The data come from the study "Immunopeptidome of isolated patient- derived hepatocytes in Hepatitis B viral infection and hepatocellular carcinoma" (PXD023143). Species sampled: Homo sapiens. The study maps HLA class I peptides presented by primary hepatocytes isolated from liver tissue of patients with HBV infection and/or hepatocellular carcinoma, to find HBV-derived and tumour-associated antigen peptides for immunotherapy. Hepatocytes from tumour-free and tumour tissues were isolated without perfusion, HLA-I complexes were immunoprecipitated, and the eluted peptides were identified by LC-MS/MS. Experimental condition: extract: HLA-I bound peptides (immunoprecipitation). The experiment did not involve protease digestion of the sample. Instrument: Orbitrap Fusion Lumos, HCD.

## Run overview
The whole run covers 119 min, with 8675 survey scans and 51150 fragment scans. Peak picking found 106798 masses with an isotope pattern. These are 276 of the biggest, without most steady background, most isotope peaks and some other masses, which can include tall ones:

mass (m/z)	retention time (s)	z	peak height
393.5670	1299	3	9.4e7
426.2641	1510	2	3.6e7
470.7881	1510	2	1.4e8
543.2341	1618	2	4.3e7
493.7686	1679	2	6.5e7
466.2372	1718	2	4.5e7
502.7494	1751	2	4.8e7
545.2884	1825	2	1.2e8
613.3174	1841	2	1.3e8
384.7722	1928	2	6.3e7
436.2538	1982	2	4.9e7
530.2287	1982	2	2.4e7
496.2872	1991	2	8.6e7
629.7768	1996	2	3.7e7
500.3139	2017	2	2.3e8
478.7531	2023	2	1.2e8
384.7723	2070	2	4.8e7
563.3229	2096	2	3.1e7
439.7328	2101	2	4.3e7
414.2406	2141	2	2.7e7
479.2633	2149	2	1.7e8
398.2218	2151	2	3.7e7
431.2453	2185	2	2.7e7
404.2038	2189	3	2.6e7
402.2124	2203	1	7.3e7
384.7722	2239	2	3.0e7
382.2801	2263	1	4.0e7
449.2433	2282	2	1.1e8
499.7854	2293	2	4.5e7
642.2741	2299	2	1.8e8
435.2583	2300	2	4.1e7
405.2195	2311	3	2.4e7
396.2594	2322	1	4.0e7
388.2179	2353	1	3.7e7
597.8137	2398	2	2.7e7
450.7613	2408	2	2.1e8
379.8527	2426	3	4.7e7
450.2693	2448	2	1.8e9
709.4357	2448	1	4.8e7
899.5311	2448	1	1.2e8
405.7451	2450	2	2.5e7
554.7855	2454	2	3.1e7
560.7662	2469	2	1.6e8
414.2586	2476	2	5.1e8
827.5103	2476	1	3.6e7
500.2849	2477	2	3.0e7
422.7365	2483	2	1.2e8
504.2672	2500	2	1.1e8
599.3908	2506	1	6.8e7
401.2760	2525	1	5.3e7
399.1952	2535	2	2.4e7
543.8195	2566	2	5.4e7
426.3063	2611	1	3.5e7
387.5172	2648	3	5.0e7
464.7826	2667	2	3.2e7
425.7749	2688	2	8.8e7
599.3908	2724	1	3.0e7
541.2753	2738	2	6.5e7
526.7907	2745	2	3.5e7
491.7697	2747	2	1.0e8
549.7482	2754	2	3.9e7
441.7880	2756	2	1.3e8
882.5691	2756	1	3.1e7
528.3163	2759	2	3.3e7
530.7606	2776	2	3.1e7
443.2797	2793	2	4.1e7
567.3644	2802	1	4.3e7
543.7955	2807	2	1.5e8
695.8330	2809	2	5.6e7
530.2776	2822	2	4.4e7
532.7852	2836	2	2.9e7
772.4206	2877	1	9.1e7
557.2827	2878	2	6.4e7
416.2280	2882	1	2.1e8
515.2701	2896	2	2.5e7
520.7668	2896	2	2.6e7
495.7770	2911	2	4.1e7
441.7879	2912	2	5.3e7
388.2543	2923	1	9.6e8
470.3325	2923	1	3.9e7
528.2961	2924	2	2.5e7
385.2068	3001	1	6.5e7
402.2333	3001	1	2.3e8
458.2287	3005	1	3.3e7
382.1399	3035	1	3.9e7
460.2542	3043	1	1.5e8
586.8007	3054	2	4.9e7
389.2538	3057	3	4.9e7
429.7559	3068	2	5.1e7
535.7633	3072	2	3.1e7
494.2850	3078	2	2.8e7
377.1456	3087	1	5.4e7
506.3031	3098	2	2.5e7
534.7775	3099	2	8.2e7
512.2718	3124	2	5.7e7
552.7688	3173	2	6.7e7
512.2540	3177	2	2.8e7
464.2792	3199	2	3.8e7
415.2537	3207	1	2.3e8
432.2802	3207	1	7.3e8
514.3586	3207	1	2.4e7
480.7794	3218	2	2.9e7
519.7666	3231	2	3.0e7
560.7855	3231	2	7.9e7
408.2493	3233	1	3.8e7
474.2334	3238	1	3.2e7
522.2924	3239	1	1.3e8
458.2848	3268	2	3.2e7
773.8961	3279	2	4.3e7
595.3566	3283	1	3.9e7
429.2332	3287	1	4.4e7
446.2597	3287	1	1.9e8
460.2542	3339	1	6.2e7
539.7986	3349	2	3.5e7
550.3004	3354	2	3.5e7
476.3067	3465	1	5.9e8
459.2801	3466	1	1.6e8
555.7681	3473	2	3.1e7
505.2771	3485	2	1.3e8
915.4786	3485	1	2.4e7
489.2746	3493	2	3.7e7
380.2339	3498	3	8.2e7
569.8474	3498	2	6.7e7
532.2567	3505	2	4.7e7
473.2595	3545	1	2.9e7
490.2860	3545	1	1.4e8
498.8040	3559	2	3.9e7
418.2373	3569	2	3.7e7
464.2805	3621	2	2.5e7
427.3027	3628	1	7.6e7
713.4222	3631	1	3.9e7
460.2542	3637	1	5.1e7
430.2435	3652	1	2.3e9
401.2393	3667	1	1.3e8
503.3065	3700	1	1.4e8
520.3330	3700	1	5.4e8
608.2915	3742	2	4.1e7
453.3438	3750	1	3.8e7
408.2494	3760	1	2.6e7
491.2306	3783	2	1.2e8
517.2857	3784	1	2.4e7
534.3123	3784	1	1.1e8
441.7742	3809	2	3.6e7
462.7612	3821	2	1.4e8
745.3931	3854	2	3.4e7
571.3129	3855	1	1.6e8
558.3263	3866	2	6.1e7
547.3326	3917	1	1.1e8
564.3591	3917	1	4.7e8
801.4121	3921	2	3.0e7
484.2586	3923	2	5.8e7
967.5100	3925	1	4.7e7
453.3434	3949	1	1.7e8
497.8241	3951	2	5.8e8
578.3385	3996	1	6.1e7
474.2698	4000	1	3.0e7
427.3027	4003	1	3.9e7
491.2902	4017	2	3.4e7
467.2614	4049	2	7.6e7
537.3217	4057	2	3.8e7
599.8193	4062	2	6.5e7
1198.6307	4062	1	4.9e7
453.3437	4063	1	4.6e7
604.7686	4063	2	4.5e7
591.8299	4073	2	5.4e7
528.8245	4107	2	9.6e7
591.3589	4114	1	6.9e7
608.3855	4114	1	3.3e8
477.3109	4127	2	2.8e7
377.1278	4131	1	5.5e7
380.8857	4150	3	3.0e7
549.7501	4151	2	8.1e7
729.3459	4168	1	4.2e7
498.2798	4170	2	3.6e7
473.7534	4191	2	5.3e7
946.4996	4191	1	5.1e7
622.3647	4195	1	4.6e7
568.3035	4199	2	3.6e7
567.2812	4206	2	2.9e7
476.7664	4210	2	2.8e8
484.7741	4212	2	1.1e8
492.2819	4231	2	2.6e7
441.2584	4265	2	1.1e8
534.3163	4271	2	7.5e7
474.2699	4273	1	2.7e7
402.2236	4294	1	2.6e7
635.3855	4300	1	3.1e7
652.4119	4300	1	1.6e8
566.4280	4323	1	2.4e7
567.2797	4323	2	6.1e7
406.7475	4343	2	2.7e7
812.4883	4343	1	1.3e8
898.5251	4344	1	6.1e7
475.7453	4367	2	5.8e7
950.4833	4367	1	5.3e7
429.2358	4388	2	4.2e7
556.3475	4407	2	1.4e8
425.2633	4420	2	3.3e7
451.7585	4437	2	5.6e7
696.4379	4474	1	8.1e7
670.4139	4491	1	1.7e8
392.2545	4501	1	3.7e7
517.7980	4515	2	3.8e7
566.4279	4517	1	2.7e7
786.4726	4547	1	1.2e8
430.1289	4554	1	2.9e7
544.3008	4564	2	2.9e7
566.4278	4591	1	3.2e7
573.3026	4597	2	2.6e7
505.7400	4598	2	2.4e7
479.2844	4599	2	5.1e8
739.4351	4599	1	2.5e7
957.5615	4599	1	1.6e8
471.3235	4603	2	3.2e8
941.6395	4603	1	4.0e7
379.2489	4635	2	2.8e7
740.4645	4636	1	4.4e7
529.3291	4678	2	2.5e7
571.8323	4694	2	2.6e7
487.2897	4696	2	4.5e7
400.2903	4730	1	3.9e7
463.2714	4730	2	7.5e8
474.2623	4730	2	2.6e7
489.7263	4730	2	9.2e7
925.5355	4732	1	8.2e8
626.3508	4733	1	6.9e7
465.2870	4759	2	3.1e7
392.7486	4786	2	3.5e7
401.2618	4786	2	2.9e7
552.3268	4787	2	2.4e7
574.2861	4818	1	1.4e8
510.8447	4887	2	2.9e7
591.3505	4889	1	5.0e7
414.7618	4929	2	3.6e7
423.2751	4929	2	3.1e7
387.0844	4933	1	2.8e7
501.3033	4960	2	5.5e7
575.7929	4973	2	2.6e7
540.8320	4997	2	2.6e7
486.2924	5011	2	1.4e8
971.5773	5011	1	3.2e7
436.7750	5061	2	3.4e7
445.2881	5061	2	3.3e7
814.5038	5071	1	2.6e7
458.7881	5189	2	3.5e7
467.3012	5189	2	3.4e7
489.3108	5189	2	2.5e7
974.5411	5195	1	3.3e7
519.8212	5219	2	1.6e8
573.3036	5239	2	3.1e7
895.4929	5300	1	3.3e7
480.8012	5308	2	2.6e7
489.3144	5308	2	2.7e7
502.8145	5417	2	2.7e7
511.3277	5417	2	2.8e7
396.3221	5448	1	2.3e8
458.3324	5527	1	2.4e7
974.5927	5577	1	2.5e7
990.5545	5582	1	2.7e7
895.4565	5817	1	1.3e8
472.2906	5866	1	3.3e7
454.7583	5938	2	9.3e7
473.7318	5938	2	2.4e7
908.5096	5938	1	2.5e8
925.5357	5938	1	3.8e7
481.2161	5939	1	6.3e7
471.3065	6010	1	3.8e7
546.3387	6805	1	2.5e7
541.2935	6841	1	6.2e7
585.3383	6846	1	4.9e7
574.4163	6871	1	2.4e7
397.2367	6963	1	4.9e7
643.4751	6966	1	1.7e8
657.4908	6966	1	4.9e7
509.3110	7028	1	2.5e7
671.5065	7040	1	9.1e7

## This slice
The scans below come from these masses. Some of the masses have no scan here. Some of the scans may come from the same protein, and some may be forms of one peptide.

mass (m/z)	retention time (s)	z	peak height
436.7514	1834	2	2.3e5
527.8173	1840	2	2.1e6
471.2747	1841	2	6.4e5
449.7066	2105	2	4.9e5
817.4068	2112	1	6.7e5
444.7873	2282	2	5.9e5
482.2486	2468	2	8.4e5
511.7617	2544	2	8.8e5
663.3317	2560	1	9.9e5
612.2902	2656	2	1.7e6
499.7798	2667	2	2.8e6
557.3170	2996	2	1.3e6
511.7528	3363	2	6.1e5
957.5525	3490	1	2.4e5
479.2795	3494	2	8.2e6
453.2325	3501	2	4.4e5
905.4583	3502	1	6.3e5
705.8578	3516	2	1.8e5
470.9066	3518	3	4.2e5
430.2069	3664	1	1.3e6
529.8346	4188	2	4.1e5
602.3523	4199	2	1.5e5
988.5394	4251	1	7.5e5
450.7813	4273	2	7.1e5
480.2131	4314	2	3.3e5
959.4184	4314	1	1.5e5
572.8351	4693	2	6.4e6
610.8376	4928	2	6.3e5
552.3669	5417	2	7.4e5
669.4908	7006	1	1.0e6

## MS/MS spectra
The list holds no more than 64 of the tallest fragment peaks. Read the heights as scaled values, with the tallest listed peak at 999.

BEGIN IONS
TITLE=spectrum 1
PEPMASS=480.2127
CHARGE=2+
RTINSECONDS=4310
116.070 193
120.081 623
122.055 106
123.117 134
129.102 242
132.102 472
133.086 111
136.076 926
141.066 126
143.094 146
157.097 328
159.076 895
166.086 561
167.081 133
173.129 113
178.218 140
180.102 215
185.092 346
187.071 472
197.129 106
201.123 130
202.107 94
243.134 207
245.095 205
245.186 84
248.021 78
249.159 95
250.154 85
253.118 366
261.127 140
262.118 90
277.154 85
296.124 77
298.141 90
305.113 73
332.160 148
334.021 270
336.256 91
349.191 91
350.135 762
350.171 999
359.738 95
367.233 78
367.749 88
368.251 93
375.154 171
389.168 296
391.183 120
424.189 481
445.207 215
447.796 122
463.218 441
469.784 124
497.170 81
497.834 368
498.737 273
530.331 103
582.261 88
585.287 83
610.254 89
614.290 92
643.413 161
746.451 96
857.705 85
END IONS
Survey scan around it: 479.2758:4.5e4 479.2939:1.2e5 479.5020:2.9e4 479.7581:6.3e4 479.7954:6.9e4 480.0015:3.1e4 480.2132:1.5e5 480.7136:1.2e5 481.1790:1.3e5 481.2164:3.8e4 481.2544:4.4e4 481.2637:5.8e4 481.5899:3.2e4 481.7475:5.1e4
Annotated peaks:
350.17  y3
136.08  Y immonium
159.08  a2
350.14  b3
120.08  F immonium
166.09  y1
424.19  int(YLM[Oxidation])
187.07  b2
463.22  b4
253.12  y2
185.09  int(PS)
157.10  int(PS-CO)
445.21  b4-H2O
245.10  int(M[Oxidation]P)
332.16  y3-H2O
261.13  int(LM[Oxidation])
167.08  int(PS-H2O)
249.16  int(YL-CO)
610.25  b5
582.26  a5
277.15  int(YL)
Candidate sequences:
#1 DAYLM[Oxidation]PSF [98%]
Protein: Ras association domain-containing protein 9 (RASSF9, O75901)

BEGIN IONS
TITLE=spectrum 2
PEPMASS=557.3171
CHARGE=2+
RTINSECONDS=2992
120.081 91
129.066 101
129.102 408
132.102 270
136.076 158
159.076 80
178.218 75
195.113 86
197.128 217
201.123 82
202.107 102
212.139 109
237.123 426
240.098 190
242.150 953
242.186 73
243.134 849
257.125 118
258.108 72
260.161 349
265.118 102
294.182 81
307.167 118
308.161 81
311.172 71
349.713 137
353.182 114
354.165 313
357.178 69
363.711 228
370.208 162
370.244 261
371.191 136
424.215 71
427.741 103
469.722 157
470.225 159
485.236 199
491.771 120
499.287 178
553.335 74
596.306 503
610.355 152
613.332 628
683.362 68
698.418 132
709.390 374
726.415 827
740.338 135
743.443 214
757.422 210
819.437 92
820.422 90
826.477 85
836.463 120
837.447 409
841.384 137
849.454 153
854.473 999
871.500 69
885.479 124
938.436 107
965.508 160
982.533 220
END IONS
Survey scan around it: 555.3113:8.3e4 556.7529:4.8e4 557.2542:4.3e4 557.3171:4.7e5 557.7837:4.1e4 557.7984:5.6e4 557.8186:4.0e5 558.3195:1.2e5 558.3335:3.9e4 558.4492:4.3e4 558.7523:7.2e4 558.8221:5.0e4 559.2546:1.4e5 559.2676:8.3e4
Annotated peaks:
854.47  b7
242.15  y2-H2O
243.13  y2-NH3
726.42  b6
613.33  b5
596.31  b5-NH3
837.45  b7-NH3
709.39  b6-NH3
260.16  y2
132.10  y1
370.24  b3
363.71  b6^2+
982.53  b8
485.24  int(LQEN)
240.10  int(QE-H2O)
499.29  b4
370.21  y3-H2O
965.51  b8-NH3
371.19  y3-NH3
698.42  a6
836.46  b7-H2O
491.77  b8^2+
257.13  int(QQ)
307.17  b5^2+
427.74  b7^2+
826.48  a7
242.19  b2
258.11  int(QE)
357.18  int(ENL)
Candidate sequences:
#1 KLQENLQQL [90%]

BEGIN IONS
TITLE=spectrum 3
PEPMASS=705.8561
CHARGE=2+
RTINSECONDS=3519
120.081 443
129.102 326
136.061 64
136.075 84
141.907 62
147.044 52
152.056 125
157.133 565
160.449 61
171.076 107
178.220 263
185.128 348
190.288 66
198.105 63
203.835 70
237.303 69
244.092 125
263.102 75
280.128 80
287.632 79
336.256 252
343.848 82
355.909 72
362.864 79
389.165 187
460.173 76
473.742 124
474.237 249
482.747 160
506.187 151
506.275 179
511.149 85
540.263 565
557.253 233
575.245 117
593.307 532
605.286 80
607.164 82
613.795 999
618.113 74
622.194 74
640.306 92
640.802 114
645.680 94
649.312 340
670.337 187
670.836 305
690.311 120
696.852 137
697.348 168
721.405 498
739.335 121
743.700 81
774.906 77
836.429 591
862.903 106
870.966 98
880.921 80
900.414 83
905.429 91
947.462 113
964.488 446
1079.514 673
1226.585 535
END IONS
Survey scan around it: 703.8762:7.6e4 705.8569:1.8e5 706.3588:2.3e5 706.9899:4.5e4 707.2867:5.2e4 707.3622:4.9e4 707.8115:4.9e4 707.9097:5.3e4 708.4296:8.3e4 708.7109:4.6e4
Annotated peaks:
613.80  y10^2+
1079.51  y9
836.43  y7
540.26  y9^2+
157.13  a2
1226.59  y10
593.31  y5
721.41  y6
964.49  y8
120.08  F immonium
185.13  b2
670.84  y11^2+ iso1
474.24  y8-NH3^2+
670.34  y11^2+
506.28  y4
697.35  p-NH3^2+
482.75  y8^2+
506.19  int(FDQD)
696.85  p-H2O^2+
244.09  int(DQ)
473.74  y8-H2O^2+
690.31  b6
640.80  b11^2+ iso1
947.46  y8-NH3
640.31  b11^2+
905.43  b8
605.29  y10-NH3^2+
263.10  int(FD)
Candidate sequences:
#1 ALFDQDKSSMRL [99%]
Protein: Copine-2 (CPNE2, Q96FN4)

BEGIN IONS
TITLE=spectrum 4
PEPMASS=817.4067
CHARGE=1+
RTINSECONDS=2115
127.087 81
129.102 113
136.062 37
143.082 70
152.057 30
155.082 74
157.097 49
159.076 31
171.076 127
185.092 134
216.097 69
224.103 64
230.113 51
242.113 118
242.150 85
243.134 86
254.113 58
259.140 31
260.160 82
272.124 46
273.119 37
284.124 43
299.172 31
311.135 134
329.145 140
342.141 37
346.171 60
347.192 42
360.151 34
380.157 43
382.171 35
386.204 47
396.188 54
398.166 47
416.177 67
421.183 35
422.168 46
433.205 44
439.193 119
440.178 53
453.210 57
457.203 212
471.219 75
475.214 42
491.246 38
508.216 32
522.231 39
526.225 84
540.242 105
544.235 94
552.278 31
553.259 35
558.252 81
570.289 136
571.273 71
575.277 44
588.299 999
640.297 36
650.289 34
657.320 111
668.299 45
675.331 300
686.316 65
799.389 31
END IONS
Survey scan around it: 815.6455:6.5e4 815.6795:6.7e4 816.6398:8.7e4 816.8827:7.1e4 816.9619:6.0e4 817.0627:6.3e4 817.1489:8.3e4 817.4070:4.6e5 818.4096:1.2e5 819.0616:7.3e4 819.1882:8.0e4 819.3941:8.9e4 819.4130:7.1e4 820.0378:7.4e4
Annotated peaks:
588.30  y6
675.33  y7
457.20  int(PSGSQ)
329.15  int(SPSG)
570.29  y6-H2O
185.09  int(SP)
242.11  int(PSG)
657.32  y7-H2O
540.24  b7-H2O
242.15  y2-H2O
260.16  y2
558.25  b7
471.22  b6
571.27  y6-NH3
143.08  b2
216.10  int(SQ)
686.32  b8
224.10  int(PSG-H2O)
254.11  int(SPS-H2O)
453.21  b6-H2O
396.19  b5-H2O
230.11  b3
157.10  int(SP-CO)
386.20  y4-H2O
272.12  int(SPS)
668.30  b8-H2O
347.19  y3
491.25  y5
273.12  int(GSQ)
360.15  int(SGSQ)
799.39  p-H2O
159.08  int(AS)
Candidate sequences:
#1 AASPSGSQL [98%]
Protein: U3 small nucleolar RNA-associated protein 4 homolog (UTP4, Q969X6)

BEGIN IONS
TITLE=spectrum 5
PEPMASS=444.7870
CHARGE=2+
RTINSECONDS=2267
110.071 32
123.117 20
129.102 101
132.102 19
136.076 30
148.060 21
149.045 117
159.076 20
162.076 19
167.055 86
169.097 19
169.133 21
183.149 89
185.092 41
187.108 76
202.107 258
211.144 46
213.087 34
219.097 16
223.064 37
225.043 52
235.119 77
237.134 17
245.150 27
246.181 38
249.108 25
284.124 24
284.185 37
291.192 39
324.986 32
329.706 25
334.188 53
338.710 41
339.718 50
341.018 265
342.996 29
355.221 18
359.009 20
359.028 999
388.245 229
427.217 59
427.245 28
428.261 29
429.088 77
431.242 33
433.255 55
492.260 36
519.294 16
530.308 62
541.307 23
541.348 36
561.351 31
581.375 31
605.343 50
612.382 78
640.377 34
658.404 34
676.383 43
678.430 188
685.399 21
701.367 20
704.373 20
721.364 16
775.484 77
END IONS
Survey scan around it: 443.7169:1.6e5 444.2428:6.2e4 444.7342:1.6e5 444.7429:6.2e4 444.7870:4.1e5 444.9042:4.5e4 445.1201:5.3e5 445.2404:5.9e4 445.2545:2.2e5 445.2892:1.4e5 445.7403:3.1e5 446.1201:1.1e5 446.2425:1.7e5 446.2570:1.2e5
Annotated peaks:
388.25  y7^2+
678.43  y6
183.15  a2
775.48  y7
339.72  y6^2+
211.14  b2
291.19  y5^2+
246.18  y2
110.07  H immonium
581.38  y5
427.25  b4-H2O
Candidate sequences:
#1 IPPHVVKV [55%]
#2 LPPHLALK [5%]
#3 something unlisted [40%]
More than one sequence is compatible with the scan.
Protein: Ras GTPase-activating protein-binding protein 1 (G3BP1, Q13283), if the peptide is right

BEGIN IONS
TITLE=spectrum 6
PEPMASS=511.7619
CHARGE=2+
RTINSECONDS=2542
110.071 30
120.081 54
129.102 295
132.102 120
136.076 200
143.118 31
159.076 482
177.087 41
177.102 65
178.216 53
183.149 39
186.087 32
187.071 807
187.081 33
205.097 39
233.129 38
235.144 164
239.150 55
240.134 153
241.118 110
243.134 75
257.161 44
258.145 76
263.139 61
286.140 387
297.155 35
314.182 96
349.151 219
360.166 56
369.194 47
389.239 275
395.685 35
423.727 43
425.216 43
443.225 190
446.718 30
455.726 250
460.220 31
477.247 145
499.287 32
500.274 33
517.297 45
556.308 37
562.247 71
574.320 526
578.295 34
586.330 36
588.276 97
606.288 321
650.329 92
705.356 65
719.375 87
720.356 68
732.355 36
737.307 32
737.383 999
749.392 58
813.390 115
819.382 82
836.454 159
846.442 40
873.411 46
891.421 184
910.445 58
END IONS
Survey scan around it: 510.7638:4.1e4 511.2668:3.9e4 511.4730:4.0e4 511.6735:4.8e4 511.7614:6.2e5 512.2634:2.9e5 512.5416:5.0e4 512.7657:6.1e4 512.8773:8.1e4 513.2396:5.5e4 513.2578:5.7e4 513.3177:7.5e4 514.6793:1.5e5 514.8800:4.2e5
Annotated peaks:
737.38  y6
187.07  b2
574.32  y5
159.08  a2
286.14  b3
389.24  y3
349.15  int(YGQ)
136.08  Y immonium
443.23  int(GQKE)
891.42  b8
235.14  int(VY-CO)
836.45  y7
477.25  int(YGQK)
132.10  y1
314.18  int(GQK)
719.38  y6-H2O
258.15  a3
243.13  y2-H2O
720.36  y6-NH3
263.14  int(VY)
369.19  y6^2+
873.41  b8-H2O
517.30  y4
257.16  int(QK)
556.31  y5-H2O
500.27  y4-NH3
499.29  y4-H2O
186.09  int(GQ)
Candidate sequences:
#1 DAVYGQKEI [99%]
Protein: Ras GTPase-activating protein-binding protein 1 (G3BP1, Q13283)

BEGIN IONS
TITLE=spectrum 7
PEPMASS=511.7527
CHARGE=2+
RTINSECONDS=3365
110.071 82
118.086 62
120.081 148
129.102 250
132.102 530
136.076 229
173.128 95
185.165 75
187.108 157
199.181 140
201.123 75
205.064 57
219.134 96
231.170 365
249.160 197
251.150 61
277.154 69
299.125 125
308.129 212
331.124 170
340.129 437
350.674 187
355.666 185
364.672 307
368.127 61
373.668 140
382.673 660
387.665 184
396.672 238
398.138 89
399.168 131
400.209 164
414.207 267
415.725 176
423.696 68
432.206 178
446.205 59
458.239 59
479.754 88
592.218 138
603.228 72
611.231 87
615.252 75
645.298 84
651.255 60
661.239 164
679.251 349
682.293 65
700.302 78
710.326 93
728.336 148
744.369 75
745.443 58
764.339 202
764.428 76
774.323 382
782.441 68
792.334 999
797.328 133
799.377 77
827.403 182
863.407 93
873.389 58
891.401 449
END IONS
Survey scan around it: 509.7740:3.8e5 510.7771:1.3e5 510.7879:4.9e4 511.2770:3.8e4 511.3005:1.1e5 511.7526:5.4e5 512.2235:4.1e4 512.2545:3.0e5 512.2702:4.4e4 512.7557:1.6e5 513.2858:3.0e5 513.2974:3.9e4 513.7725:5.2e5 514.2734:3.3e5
Annotated peaks:
792.33  b7
132.10  y1
891.40  b8
340.13  b6^2+
774.32  b7-H2O
231.17  y2
679.25  b6
396.67  b7^2+
136.08  Y immonium
764.34  a7
387.67  b7-H2O^2+
827.40  b8-CH4SO
331.12  b6-H2O^2+
661.24  b6-H2O
728.34  b7-CH4SO
592.22  b5
173.13  int(SL-CO)
863.41  a8
479.75  p-CH4SO^2+
110.07  H immonium
201.12  int(SL)
615.25  b6-CH4SO
368.13  b3
651.26  a6
446.21  b8^2+
873.39  b8-H2O
205.06  b2
Candidate sequences:
#1 M[Oxidation]GYSHSLVI [99%]
Protein: Protein RCC2 (RCC2, Q9P258)

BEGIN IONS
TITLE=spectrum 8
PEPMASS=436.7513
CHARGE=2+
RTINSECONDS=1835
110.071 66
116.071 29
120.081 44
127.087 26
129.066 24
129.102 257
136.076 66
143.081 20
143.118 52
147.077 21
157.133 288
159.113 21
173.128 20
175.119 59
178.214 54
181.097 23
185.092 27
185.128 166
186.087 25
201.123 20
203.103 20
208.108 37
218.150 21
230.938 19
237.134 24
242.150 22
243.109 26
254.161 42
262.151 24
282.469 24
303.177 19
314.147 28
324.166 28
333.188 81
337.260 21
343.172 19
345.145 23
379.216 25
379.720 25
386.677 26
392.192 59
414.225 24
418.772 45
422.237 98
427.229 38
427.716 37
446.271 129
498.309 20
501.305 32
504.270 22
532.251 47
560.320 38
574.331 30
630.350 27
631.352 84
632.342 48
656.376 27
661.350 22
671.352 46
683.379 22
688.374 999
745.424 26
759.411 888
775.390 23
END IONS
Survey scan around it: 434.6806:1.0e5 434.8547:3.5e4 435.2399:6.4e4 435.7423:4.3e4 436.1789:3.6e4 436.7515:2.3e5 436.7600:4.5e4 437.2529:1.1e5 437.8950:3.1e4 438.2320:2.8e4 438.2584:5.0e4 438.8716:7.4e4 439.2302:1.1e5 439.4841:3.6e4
Annotated peaks:
688.37  y7
759.41  y8
157.13  a2
185.13  b2
446.27  y4
631.35  y6
671.35  y7-NH3
427.23  b5
574.33  y5
314.15  int(AGGQ)
243.11  int(GGQ)
186.09  int(GQ)
129.07  int(AG)
242.15  b3
Candidate sequences:
#1 LAGGQGTRL [95%]
Protein: UDP-N-acetylhexosamine pyrophosphorylase (UAP1, Q16222) (or a close relative)

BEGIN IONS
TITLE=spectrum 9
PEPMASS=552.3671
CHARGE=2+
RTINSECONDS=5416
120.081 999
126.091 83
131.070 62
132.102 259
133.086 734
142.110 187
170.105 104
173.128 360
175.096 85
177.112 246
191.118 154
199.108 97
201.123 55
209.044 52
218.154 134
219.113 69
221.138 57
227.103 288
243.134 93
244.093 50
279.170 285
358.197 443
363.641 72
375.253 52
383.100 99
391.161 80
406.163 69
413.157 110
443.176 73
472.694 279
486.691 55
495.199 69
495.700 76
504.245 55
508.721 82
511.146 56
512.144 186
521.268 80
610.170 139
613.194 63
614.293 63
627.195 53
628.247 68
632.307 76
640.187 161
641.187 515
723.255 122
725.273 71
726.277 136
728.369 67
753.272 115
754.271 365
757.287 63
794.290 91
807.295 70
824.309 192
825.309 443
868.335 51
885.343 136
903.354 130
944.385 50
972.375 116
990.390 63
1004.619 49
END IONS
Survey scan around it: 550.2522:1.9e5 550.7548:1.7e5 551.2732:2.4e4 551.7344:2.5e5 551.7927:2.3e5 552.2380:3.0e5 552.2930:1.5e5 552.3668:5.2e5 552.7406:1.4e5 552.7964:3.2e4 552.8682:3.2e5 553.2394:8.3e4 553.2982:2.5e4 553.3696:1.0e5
Annotated peaks: nothing assigned
Candidate sequences: none found

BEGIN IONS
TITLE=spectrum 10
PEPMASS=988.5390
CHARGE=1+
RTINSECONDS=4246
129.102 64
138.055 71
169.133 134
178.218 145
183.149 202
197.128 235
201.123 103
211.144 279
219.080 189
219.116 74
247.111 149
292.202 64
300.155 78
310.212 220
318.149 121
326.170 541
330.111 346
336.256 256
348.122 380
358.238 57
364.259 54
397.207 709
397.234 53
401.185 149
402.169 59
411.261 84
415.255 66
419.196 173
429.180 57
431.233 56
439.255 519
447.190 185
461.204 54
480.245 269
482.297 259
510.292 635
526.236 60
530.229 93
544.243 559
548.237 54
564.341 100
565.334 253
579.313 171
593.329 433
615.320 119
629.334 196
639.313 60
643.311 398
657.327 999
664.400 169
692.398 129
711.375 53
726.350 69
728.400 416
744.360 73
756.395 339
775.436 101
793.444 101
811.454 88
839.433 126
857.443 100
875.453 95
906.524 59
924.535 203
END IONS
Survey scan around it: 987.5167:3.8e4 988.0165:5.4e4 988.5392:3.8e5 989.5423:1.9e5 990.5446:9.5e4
Annotated peaks:
657.33  b6
397.21  int(PVEA)
510.29  b5
544.24  int(PVEAM[Oxidation])
326.17  int(PVE)
439.26  b4
593.33  b6-CH4SO
728.40  a7
643.31  int(PVEAM[Oxidation]V)
348.12  int(EAM[Oxidation])
330.11  int(EAM[Oxidation]-H2O)
756.40  b7
211.14  b2
482.30  a5
310.21  b3
924.54  p-CH4SO
183.15  a2
629.33  a6
447.19  int(VEAM[Oxidation])
419.20  int(AM[Oxidation]VT)
692.40  b7-CH4SO
839.43  b8-H2O
318.15  int(AM[Oxidation]V)
793.44  b8-CH4SO
857.44  b8
875.45  y8
811.45  y8-CH4SO
411.26  a4
300.16  int(VEA)
415.26  y4-CH4SO
639.31  b6-H2O
Candidate sequences:
#1 LPVEAM[Oxidation]VTI [75%]
#2 PVEAM[Oxidation]VTIL [25%]
More than one sequence is compatible with the scan.
Protein: ATPase WRNIP1 (WRNIP1, Q96S55), if the peptide is right

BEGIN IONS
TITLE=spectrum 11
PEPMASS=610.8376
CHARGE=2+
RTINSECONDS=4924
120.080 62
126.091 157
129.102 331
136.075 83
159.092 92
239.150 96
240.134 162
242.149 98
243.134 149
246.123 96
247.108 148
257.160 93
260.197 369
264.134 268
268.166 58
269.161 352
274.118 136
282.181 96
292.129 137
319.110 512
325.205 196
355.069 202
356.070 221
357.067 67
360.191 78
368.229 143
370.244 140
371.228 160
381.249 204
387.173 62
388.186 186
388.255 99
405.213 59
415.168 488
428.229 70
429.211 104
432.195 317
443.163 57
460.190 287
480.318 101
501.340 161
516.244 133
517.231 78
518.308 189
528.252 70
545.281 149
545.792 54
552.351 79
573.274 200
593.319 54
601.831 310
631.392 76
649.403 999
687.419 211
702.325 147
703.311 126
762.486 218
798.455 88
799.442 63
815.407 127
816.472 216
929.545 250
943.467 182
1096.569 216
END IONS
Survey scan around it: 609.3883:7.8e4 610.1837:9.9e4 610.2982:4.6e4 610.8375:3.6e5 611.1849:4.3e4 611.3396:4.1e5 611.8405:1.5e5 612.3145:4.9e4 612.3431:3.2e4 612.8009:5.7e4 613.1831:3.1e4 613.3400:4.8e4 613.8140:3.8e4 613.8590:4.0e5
Annotated peaks:
260.20  y2
601.83  p-H2O^2+
264.13  a2
929.55  y7
687.42  y5
388.19  b3-NH3
943.47  b7-H2O
501.34  y4
371.23  y3-NH3
702.33  b5-H2O
370.24  y3-H2O
292.13  b2
274.12  b2-H2O
516.24  b4-H2O
815.41  b6-H2O
703.31  b5-NH3
429.21  int(IEW)
388.26  y3
159.09  W immonium
798.46  y6-H2O
136.08  Y immonium
517.23  b4-NH3
428.23  int(WLQ)
799.44  y6-NH3
405.21  b3
Candidate sequences:
#1 QYIEWLQKL [99%]
Protein: Coagulation factor VII (F7, P08709)

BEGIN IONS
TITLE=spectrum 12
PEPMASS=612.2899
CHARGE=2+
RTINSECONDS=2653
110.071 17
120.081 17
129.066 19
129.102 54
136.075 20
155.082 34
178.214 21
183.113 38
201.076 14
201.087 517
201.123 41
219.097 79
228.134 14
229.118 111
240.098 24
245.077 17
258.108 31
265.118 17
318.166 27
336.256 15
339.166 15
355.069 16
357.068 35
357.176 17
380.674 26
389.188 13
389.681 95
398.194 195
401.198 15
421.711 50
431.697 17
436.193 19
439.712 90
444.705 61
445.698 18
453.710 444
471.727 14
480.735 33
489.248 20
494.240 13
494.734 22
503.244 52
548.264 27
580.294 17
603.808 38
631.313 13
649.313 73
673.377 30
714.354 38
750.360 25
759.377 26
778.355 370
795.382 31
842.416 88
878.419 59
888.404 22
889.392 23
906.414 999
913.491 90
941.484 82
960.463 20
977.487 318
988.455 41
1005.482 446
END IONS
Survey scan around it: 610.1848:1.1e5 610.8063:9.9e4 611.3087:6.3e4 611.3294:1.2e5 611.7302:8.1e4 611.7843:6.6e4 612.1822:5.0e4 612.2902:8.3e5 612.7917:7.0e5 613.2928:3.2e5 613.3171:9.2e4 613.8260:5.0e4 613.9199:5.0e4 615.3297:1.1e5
Annotated peaks:
906.41  b7
201.09  y2-H2O
1005.48  b8
453.71  b7^2+
778.36  b6
977.49  a8
229.12  int(VE)
389.68  b6^2+
842.42  b7-CH4SO
941.48  b8-CH4SO
219.10  y2
649.31  b5
444.71  b7-H2O^2+
878.42  a7
503.24  b8^2+
201.12  int(VE-CO)
988.46  b8-NH3
714.35  b6-CH4SO
258.11  int(EQ)
318.17  y3
548.26  b4
380.67  b6-H2O^2+
759.38  int(PRFTEQ)
750.36  a6
240.10  int(EQ-H2O)
889.39  b7-NH3
888.40  b7-H2O
494.73  b8-NH3^2+
580.29  p-CH4SO^2+
120.08  F immonium
357.18  int(EQV)
339.17  int(EQV-H2O)
401.20  b3
228.13  int(QV)
494.24  b8-H2O^2+
Candidate sequences:
#1 M[Oxidation]PRFTEQVEA [99%]
Protein: Catenin alpha-1 (CTNNA1, P35221)

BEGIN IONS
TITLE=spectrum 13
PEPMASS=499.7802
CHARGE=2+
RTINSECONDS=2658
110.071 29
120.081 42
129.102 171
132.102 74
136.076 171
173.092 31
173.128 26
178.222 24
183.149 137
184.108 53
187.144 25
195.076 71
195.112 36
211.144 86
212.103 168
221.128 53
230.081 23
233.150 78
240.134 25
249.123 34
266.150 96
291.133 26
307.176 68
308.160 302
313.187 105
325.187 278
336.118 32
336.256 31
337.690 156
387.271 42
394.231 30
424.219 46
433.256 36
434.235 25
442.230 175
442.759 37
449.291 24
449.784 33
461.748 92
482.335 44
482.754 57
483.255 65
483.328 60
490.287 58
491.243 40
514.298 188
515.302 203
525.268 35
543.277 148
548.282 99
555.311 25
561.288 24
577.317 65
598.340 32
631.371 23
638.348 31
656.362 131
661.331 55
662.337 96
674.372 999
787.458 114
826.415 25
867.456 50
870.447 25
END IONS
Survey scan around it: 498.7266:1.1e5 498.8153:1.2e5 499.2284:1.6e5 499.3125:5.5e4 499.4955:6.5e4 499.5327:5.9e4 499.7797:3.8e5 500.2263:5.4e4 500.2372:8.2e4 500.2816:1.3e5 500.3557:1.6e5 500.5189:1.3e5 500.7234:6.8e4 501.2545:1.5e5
Annotated peaks:
674.37  y6
308.16  b3-NH3
325.19  b3
442.23  int(PSKE)
212.10  b2
337.69  y6^2+
543.28  int(PSKET)
183.15  int(PL-CO)
656.36  y6-H2O
787.46  y7
313.19  int(PSK)
211.14  int(PL)
233.15  y2
132.10  y1
195.08  b2-NH3
307.18  b3-H2O
577.32  y5
490.29  y4
184.11  a2
867.46  b8
442.76  y8^2+
394.23  y7^2+
434.24  b8^2+
Candidate sequences:
#1 NPLPSKETI [99%]
Protein: Thymosin beta-4 (TMSB4X, P62328)

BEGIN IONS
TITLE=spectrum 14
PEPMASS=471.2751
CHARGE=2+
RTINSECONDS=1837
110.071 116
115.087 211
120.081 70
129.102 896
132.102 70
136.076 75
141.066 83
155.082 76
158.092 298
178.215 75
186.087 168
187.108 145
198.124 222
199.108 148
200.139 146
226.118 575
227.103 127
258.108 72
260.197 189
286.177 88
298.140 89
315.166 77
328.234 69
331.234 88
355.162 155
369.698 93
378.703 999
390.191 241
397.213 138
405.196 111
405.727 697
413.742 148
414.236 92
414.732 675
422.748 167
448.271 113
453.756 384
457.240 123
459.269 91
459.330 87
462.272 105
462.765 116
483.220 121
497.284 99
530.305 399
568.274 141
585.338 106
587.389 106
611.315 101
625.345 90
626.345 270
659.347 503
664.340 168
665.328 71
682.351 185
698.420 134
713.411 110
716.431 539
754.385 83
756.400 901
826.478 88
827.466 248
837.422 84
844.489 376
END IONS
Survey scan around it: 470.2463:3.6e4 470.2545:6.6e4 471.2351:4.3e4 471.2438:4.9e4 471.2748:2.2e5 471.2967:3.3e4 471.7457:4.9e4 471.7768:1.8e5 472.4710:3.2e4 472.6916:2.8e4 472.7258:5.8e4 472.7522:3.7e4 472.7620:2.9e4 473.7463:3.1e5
Annotated peaks:
405.73  b7^2+
226.12  b2
716.43  y6
844.49  y7
827.47  y7-NH3
198.12  a2
260.20  y2
682.35  b6
664.34  b6-H2O
422.75  y7^2+
355.16  b3
413.74  y7-H2O^2+
397.21  b7-NH3^2+
698.42  y6-H2O
457.24  int(EQKA)
483.22  b4
462.77  p-NH3^2+
587.39  y5
462.27  p-H2O^2+
611.32  b5
414.24  y7-NH3^2+
331.23  y3
826.48  y7-H2O
459.33  y4
665.33  b6-NH3
132.10  y1
328.23  int(KAK)
Candidate sequences:
#1 PQEQKAKI [99%]
Protein: Catenin alpha-1 (CTNNA1, P35221)
Looks chimeric with: NAPEANRGL/2 at m/z 471.24, with b2 186.09, y4 459.27, y5 530.31, y6 659.35, y7 756.40

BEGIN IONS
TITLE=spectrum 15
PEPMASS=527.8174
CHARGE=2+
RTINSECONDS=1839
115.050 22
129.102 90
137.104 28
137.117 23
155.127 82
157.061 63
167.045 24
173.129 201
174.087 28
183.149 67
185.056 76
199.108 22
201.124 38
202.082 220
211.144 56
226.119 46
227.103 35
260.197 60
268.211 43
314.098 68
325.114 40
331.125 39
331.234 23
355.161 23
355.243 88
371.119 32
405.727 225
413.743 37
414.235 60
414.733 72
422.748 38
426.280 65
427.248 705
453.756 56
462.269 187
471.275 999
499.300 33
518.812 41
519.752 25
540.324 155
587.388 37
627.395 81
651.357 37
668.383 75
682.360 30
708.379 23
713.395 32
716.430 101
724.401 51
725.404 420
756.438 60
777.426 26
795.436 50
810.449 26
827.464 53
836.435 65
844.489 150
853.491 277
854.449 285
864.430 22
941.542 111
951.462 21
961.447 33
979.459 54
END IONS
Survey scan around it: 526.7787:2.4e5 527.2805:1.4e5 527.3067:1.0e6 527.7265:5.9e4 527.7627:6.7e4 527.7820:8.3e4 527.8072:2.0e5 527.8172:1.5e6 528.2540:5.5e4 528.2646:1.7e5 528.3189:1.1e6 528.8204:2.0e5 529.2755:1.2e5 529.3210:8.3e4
Compared with scan 14, this peptide measures about 113.08 Da heavier. Shared peaks include scan 14's y2, y3, y5, y6, y7 and y7^2+. Moved by the same mass, divided by the ion's charge: that scan's b5 to 724.40 (b6 here), b6 to 795.44 (b7 here), b7^2+ to 462.27 (b8^2+ here).
Annotated peaks:
471.28  y8^2+
462.27  b8^2+
844.49  y7
941.54  y8
716.43  y6
183.15  a2
414.24  y7-NH3^2+
260.20  y2
211.14  b2
453.76  b8-NH3^2+
827.46  y7-NH3
724.40  b6
795.44  b7
518.81  p-H2O^2+
422.75  y7^2+
413.74  y7-H2O^2+
587.39  y5
777.43  b7-H2O
331.23  y3
355.16  int(PQE)
Candidate sequences:
#1 LPQEQKAKI [99%]
Protein: Catenin alpha-1 (CTNNA1, P35221)

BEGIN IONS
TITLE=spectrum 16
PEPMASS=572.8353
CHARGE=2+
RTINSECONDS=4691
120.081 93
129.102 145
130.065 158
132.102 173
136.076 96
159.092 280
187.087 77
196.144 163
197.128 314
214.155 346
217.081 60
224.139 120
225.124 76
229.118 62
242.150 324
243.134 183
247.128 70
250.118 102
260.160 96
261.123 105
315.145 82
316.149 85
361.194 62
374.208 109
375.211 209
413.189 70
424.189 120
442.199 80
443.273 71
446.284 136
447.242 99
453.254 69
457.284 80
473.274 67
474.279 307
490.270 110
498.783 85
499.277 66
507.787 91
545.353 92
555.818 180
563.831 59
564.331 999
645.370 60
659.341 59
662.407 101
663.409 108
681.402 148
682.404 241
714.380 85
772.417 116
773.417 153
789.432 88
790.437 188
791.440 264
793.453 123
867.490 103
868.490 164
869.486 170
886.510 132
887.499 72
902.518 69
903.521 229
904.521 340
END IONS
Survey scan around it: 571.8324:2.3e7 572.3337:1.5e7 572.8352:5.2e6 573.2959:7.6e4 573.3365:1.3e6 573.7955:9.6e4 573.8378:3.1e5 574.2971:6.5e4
Annotated peaks: nothing assigned
Candidate sequences: no peptide assigned

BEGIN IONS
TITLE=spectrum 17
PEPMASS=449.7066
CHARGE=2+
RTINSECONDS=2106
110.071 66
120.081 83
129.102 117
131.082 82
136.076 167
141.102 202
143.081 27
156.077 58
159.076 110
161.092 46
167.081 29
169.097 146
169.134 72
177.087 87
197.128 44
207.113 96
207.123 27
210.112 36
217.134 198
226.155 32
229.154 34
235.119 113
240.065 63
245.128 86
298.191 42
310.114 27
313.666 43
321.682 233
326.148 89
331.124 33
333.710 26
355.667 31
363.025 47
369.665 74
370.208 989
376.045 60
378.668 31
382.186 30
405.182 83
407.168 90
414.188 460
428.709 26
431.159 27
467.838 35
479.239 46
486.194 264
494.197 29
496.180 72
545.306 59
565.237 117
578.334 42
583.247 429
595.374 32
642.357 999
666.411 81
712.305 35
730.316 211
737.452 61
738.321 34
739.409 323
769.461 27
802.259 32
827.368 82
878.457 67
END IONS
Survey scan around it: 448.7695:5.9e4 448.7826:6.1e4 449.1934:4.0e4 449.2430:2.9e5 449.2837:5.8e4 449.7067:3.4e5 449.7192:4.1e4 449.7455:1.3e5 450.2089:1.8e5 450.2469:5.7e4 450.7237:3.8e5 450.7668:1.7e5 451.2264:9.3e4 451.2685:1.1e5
Annotated peaks:
414.19  y8^2+
583.25  y6
486.19  y5
730.32  y7
141.10  a2
169.10  b2
565.24  y6-H2O
159.08  y2-H2O
407.17  int(PHGD)
177.09  y2
120.08  F immonium
405.18  b8^2+
827.37  y8
110.07  H immonium
479.24  int(PFPH)
712.31  y7-H2O
331.12  y4-H2O
382.19  int(FPH)
494.20  int(PHGDS)
310.11  int(HGD)
Candidate sequences:
#1 APFPHGDSA [99%]
Protein: Ran-binding protein 9 (RANBP9, Q96S59)

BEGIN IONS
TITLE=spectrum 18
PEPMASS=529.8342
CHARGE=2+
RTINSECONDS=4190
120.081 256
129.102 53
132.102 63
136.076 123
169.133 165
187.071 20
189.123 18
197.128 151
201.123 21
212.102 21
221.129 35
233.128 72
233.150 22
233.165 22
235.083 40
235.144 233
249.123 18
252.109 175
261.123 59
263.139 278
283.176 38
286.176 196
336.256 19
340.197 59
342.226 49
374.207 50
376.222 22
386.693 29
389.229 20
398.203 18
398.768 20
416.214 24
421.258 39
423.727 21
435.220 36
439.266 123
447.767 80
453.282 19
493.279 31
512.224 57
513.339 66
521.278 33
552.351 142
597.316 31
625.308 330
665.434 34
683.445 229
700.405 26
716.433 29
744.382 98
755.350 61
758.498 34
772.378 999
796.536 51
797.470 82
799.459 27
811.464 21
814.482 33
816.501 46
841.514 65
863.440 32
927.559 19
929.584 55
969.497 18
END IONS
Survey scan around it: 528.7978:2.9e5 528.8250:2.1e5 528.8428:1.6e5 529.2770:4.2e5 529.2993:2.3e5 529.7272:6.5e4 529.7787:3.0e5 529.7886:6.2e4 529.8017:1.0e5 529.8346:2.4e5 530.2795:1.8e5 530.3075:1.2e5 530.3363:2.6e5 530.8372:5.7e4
Annotated peaks:
263.14  b2
235.14  a2
683.45  y6
552.35  int(PNKVL)
439.27  int(PNKV)
136.08  Y immonium
132.10  y1
340.20  int(PNK)
796.54  y7
374.21  int(YIP)
342.23  y6^2+
814.48  b7
376.22  b3
398.77  y7^2+
453.28  int(IPNK)
927.56  b8
Candidate sequences:
#1 VYIPNKVLI [98%]
Protein: Spermatogenesis-associated protein 20 (SPATA20, Q8TB22)

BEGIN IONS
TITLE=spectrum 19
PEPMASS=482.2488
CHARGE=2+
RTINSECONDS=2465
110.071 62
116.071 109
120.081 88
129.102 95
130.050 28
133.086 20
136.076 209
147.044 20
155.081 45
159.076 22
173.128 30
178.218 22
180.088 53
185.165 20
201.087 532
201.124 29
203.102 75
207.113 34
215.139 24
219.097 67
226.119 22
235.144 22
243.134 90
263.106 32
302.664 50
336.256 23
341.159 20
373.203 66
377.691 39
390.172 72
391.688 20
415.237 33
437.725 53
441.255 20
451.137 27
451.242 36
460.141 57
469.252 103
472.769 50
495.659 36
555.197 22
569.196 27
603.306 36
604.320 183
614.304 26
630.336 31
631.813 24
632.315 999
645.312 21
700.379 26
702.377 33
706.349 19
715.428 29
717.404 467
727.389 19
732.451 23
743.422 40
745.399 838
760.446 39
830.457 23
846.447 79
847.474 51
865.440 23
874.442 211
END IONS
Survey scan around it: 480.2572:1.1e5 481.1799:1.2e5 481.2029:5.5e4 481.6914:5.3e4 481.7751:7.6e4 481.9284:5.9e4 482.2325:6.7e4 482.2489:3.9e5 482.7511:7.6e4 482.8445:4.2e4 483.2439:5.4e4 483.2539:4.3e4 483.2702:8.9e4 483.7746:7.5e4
Annotated peaks:
632.32  b6
745.40  b7
201.09  y2-H2O
717.40  a7
874.44  b8
136.08  Y immonium
604.32  a6
469.25  b5
243.13  int(LE)
846.45  a8
219.10  y2
373.20  b7^2+
437.73  b8^2+
451.24  b5-H2O
614.30  b6-H2O
215.14  int(LE-CO)
226.12  int(PAG)
441.26  a5
727.39  b7-H2O
Candidate sequences:
#1 RPAGSYLEA [99%]
Protein: Calcium/calmodulin-dependent protein kinase kinase 1 (CAMKK1, Q8N5S9)

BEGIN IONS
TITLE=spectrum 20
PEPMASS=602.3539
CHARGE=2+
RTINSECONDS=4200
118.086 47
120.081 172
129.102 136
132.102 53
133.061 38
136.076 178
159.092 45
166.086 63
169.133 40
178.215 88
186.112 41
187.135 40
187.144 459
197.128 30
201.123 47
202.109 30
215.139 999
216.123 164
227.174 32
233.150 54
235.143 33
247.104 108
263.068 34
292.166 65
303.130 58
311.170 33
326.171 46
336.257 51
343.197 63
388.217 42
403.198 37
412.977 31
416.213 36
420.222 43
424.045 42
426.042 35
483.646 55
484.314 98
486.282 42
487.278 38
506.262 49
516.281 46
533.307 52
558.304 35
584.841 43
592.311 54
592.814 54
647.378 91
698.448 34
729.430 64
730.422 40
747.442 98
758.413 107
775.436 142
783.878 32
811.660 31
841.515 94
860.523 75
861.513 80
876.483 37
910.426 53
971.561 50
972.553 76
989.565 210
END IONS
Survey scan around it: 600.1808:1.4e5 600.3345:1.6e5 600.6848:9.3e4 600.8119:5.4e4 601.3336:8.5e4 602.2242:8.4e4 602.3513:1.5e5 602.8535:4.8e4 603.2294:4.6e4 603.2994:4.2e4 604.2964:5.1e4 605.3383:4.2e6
Annotated peaks:
215.14  b2
187.14  a2
989.57  b8
136.08  Y immonium
484.31  int(KLLE)
747.44  b6
861.51  y7
860.52  b7
292.17  int(YK)
729.43  b6-H2O
343.20  b3
533.31  int(LQYK)
971.56  b8-H2O
506.26  b4
118.09  y1
326.17  b3-NH3
420.22  int(QYK)
486.28  b8-H2O^2+
698.45  y6
227.17  int(LL)
197.13  b2-H2O
Candidate sequences:
#1 TLQYKLLEPV [99%]
Protein: Small ribosomal subunit protein uS9 (RPS16, P62249)

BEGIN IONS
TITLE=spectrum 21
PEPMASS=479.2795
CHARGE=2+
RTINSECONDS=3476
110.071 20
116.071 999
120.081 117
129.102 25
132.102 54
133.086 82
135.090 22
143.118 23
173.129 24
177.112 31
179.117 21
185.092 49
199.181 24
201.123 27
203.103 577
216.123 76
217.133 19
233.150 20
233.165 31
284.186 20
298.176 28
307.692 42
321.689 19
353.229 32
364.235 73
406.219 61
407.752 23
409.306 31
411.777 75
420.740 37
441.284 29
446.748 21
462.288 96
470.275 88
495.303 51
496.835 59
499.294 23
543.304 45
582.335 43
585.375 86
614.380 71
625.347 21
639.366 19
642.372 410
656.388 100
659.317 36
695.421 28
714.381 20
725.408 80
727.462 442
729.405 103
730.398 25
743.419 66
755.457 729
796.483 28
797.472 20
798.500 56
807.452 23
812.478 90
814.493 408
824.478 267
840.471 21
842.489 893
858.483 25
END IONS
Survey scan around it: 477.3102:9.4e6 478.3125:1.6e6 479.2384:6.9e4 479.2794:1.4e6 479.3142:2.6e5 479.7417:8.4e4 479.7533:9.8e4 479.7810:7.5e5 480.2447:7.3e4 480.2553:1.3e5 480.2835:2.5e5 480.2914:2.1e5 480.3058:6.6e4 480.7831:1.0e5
Annotated peaks:
116.07  y1
842.49  b8
755.46  b7
203.10  y2
727.46  a7
642.37  b6
814.49  a8
824.48  b8-H2O
120.08  F immonium
656.39  int(PRAAFL)
470.28  p-H2O^2+
614.38  a6
743.42  y7-H2O
495.30  b5
185.09  y2-H2O
543.30  int(PRAAF)
420.74  y8-H2O^2+
353.23  b3
298.18  y3-H2O
201.12  int(LS)
858.48  y8
173.13  int(LS-CO)
179.12  b2-H2O
625.35  b6-NH3
840.47  y8-H2O
321.69  b6^2+
Candidate sequences:
#1 VPRAAFLSP [99%]
Protein: Endoplasmic reticulum resident protein 29 (ERP29, P30040)

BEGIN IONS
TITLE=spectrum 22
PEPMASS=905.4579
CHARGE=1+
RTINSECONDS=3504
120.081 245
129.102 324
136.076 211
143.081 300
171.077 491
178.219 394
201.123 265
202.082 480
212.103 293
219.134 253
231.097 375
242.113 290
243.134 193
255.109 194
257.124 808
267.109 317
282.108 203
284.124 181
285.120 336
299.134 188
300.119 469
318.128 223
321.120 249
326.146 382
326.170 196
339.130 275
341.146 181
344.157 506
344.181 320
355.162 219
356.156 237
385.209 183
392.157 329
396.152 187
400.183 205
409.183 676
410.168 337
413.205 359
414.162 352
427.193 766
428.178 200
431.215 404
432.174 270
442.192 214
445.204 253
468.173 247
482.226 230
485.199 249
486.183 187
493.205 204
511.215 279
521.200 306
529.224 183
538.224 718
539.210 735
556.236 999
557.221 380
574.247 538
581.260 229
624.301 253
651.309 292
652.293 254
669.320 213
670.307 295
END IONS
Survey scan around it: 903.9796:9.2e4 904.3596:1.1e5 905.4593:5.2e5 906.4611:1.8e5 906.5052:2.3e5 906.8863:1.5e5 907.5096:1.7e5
Annotated peaks:
556.24  b6-H2O
257.12  b3
427.19  b5-H2O
574.25  b6
344.16  b4
300.12  int(STE-H2O)
431.22  int(STEL)
326.15  b4-H2O
557.22  b6-NH3
344.18  int(TEL)
143.08  b2
670.31  b7-NH3
432.17  int(NSTE)
201.12  y2-H2O
445.20  b5
219.13  y2
318.13  int(STE)
669.32  b7-H2O
428.18  b5-NH3
326.17  int(TEL-H2O)
Candidate sequences:
#1 AANSTELSL [98%]
Protein: Endophilin-B1 (SH3GLB1, Q9Y371)

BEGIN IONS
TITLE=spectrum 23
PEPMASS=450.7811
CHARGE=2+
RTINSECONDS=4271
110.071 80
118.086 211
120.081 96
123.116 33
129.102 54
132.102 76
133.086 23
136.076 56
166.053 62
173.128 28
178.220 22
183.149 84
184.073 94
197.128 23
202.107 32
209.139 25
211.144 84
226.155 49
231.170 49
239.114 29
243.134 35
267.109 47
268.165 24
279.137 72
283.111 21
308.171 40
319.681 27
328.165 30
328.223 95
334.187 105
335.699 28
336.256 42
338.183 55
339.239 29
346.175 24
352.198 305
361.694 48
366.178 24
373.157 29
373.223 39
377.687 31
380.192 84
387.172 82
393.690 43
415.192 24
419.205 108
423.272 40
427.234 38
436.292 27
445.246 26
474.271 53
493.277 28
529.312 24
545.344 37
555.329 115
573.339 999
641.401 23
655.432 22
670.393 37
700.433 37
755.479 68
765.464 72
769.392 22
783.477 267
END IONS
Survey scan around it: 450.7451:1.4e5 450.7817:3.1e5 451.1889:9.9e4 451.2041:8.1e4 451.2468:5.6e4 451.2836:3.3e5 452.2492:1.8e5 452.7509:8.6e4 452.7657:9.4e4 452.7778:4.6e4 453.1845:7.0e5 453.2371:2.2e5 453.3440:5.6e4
Annotated peaks:
573.34  b5
783.48  b7
118.09  y1
555.33  b5-H2O
120.08  F immonium
328.22  y3
183.15  int(PL-CO)
211.14  int(PL)
765.46  b7-H2O
755.48  a7
474.27  b4
226.16  b2
231.17  y2
373.22  b3
670.39  b6
545.34  a5
328.17  int(PFT-H2O)
335.70  b6^2+
445.25  int(PFTV)
346.18  int(PFT)
197.13  int(VP)
Candidate sequences:
#1 KPFTVPLV [99%]
Protein: Copine-2 (CPNE2, Q96FN4)

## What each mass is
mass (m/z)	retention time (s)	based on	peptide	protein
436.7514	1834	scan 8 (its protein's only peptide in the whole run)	LAGGQGTRL	UAP1 (or a close relative) (rests on one peptide)
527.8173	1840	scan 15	LPQEQKAKI	CTNNA1
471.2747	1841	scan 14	PQEQKAKI	CTNNA1
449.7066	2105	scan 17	APFPHGDSA	RANBP9
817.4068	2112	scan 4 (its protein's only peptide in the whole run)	AASPSGSQL	UTP4 (rests on one peptide)
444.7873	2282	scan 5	IPPHVVKV (uncertain)	G3BP1, if the peptide is right
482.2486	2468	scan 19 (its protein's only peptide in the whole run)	RPAGSYLEA	CAMKK1 (rests on one peptide)
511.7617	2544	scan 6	DAVYGQKEI	G3BP1
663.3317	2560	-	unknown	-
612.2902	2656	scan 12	M[Oxidation]PRFTEQVEA	CTNNA1
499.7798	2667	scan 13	NPLPSKETI	TMSB4X
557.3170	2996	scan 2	KLQENLQQL	-
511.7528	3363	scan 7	M[Oxidation]GYSHSLVI	RCC2
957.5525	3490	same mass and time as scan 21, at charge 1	VPRAAFLSP	ERP29
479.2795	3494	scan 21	VPRAAFLSP	ERP29
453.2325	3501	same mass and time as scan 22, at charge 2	AANSTELSL	SH3GLB1
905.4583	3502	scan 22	AANSTELSL	SH3GLB1
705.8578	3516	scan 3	ALFDQDKSSMRL	CPNE2
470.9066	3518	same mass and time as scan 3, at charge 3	ALFDQDKSSMRL	CPNE2
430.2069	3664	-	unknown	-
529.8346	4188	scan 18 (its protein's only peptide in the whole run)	VYIPNKVLI	SPATA20 (rests on one peptide)
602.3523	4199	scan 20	TLQYKLLEPV	RPS16
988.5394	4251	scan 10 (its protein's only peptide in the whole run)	LPVEAM[Oxidation]VTI (uncertain)	WRNIP1, if the peptide is right (rests on one peptide)
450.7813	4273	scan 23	KPFTVPLV	CPNE2
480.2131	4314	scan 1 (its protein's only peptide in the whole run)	DAYLM[Oxidation]PSF	RASSF9 (rests on one peptide)
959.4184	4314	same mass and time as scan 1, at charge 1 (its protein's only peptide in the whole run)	DAYLM[Oxidation]PSF	RASSF9 (rests on one peptide)
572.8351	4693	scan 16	unknown	-
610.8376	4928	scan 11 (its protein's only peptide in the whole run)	QYIEWLQKL	F7 (rests on one peptide)
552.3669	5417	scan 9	unknown	-
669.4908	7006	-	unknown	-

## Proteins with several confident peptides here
- Scans 3 and 23: 2 peptides of Copine-2 (CPNE2, Q96FN4). These scans cover residues 94-105 and 208-215 of its 548 residues.
- Scans 12, 14 and 15: 3 peptides of Catenin alpha-1 (CTNNA1, P35221). These scans cover residues 584-593 and 676-684 of its 906 residues.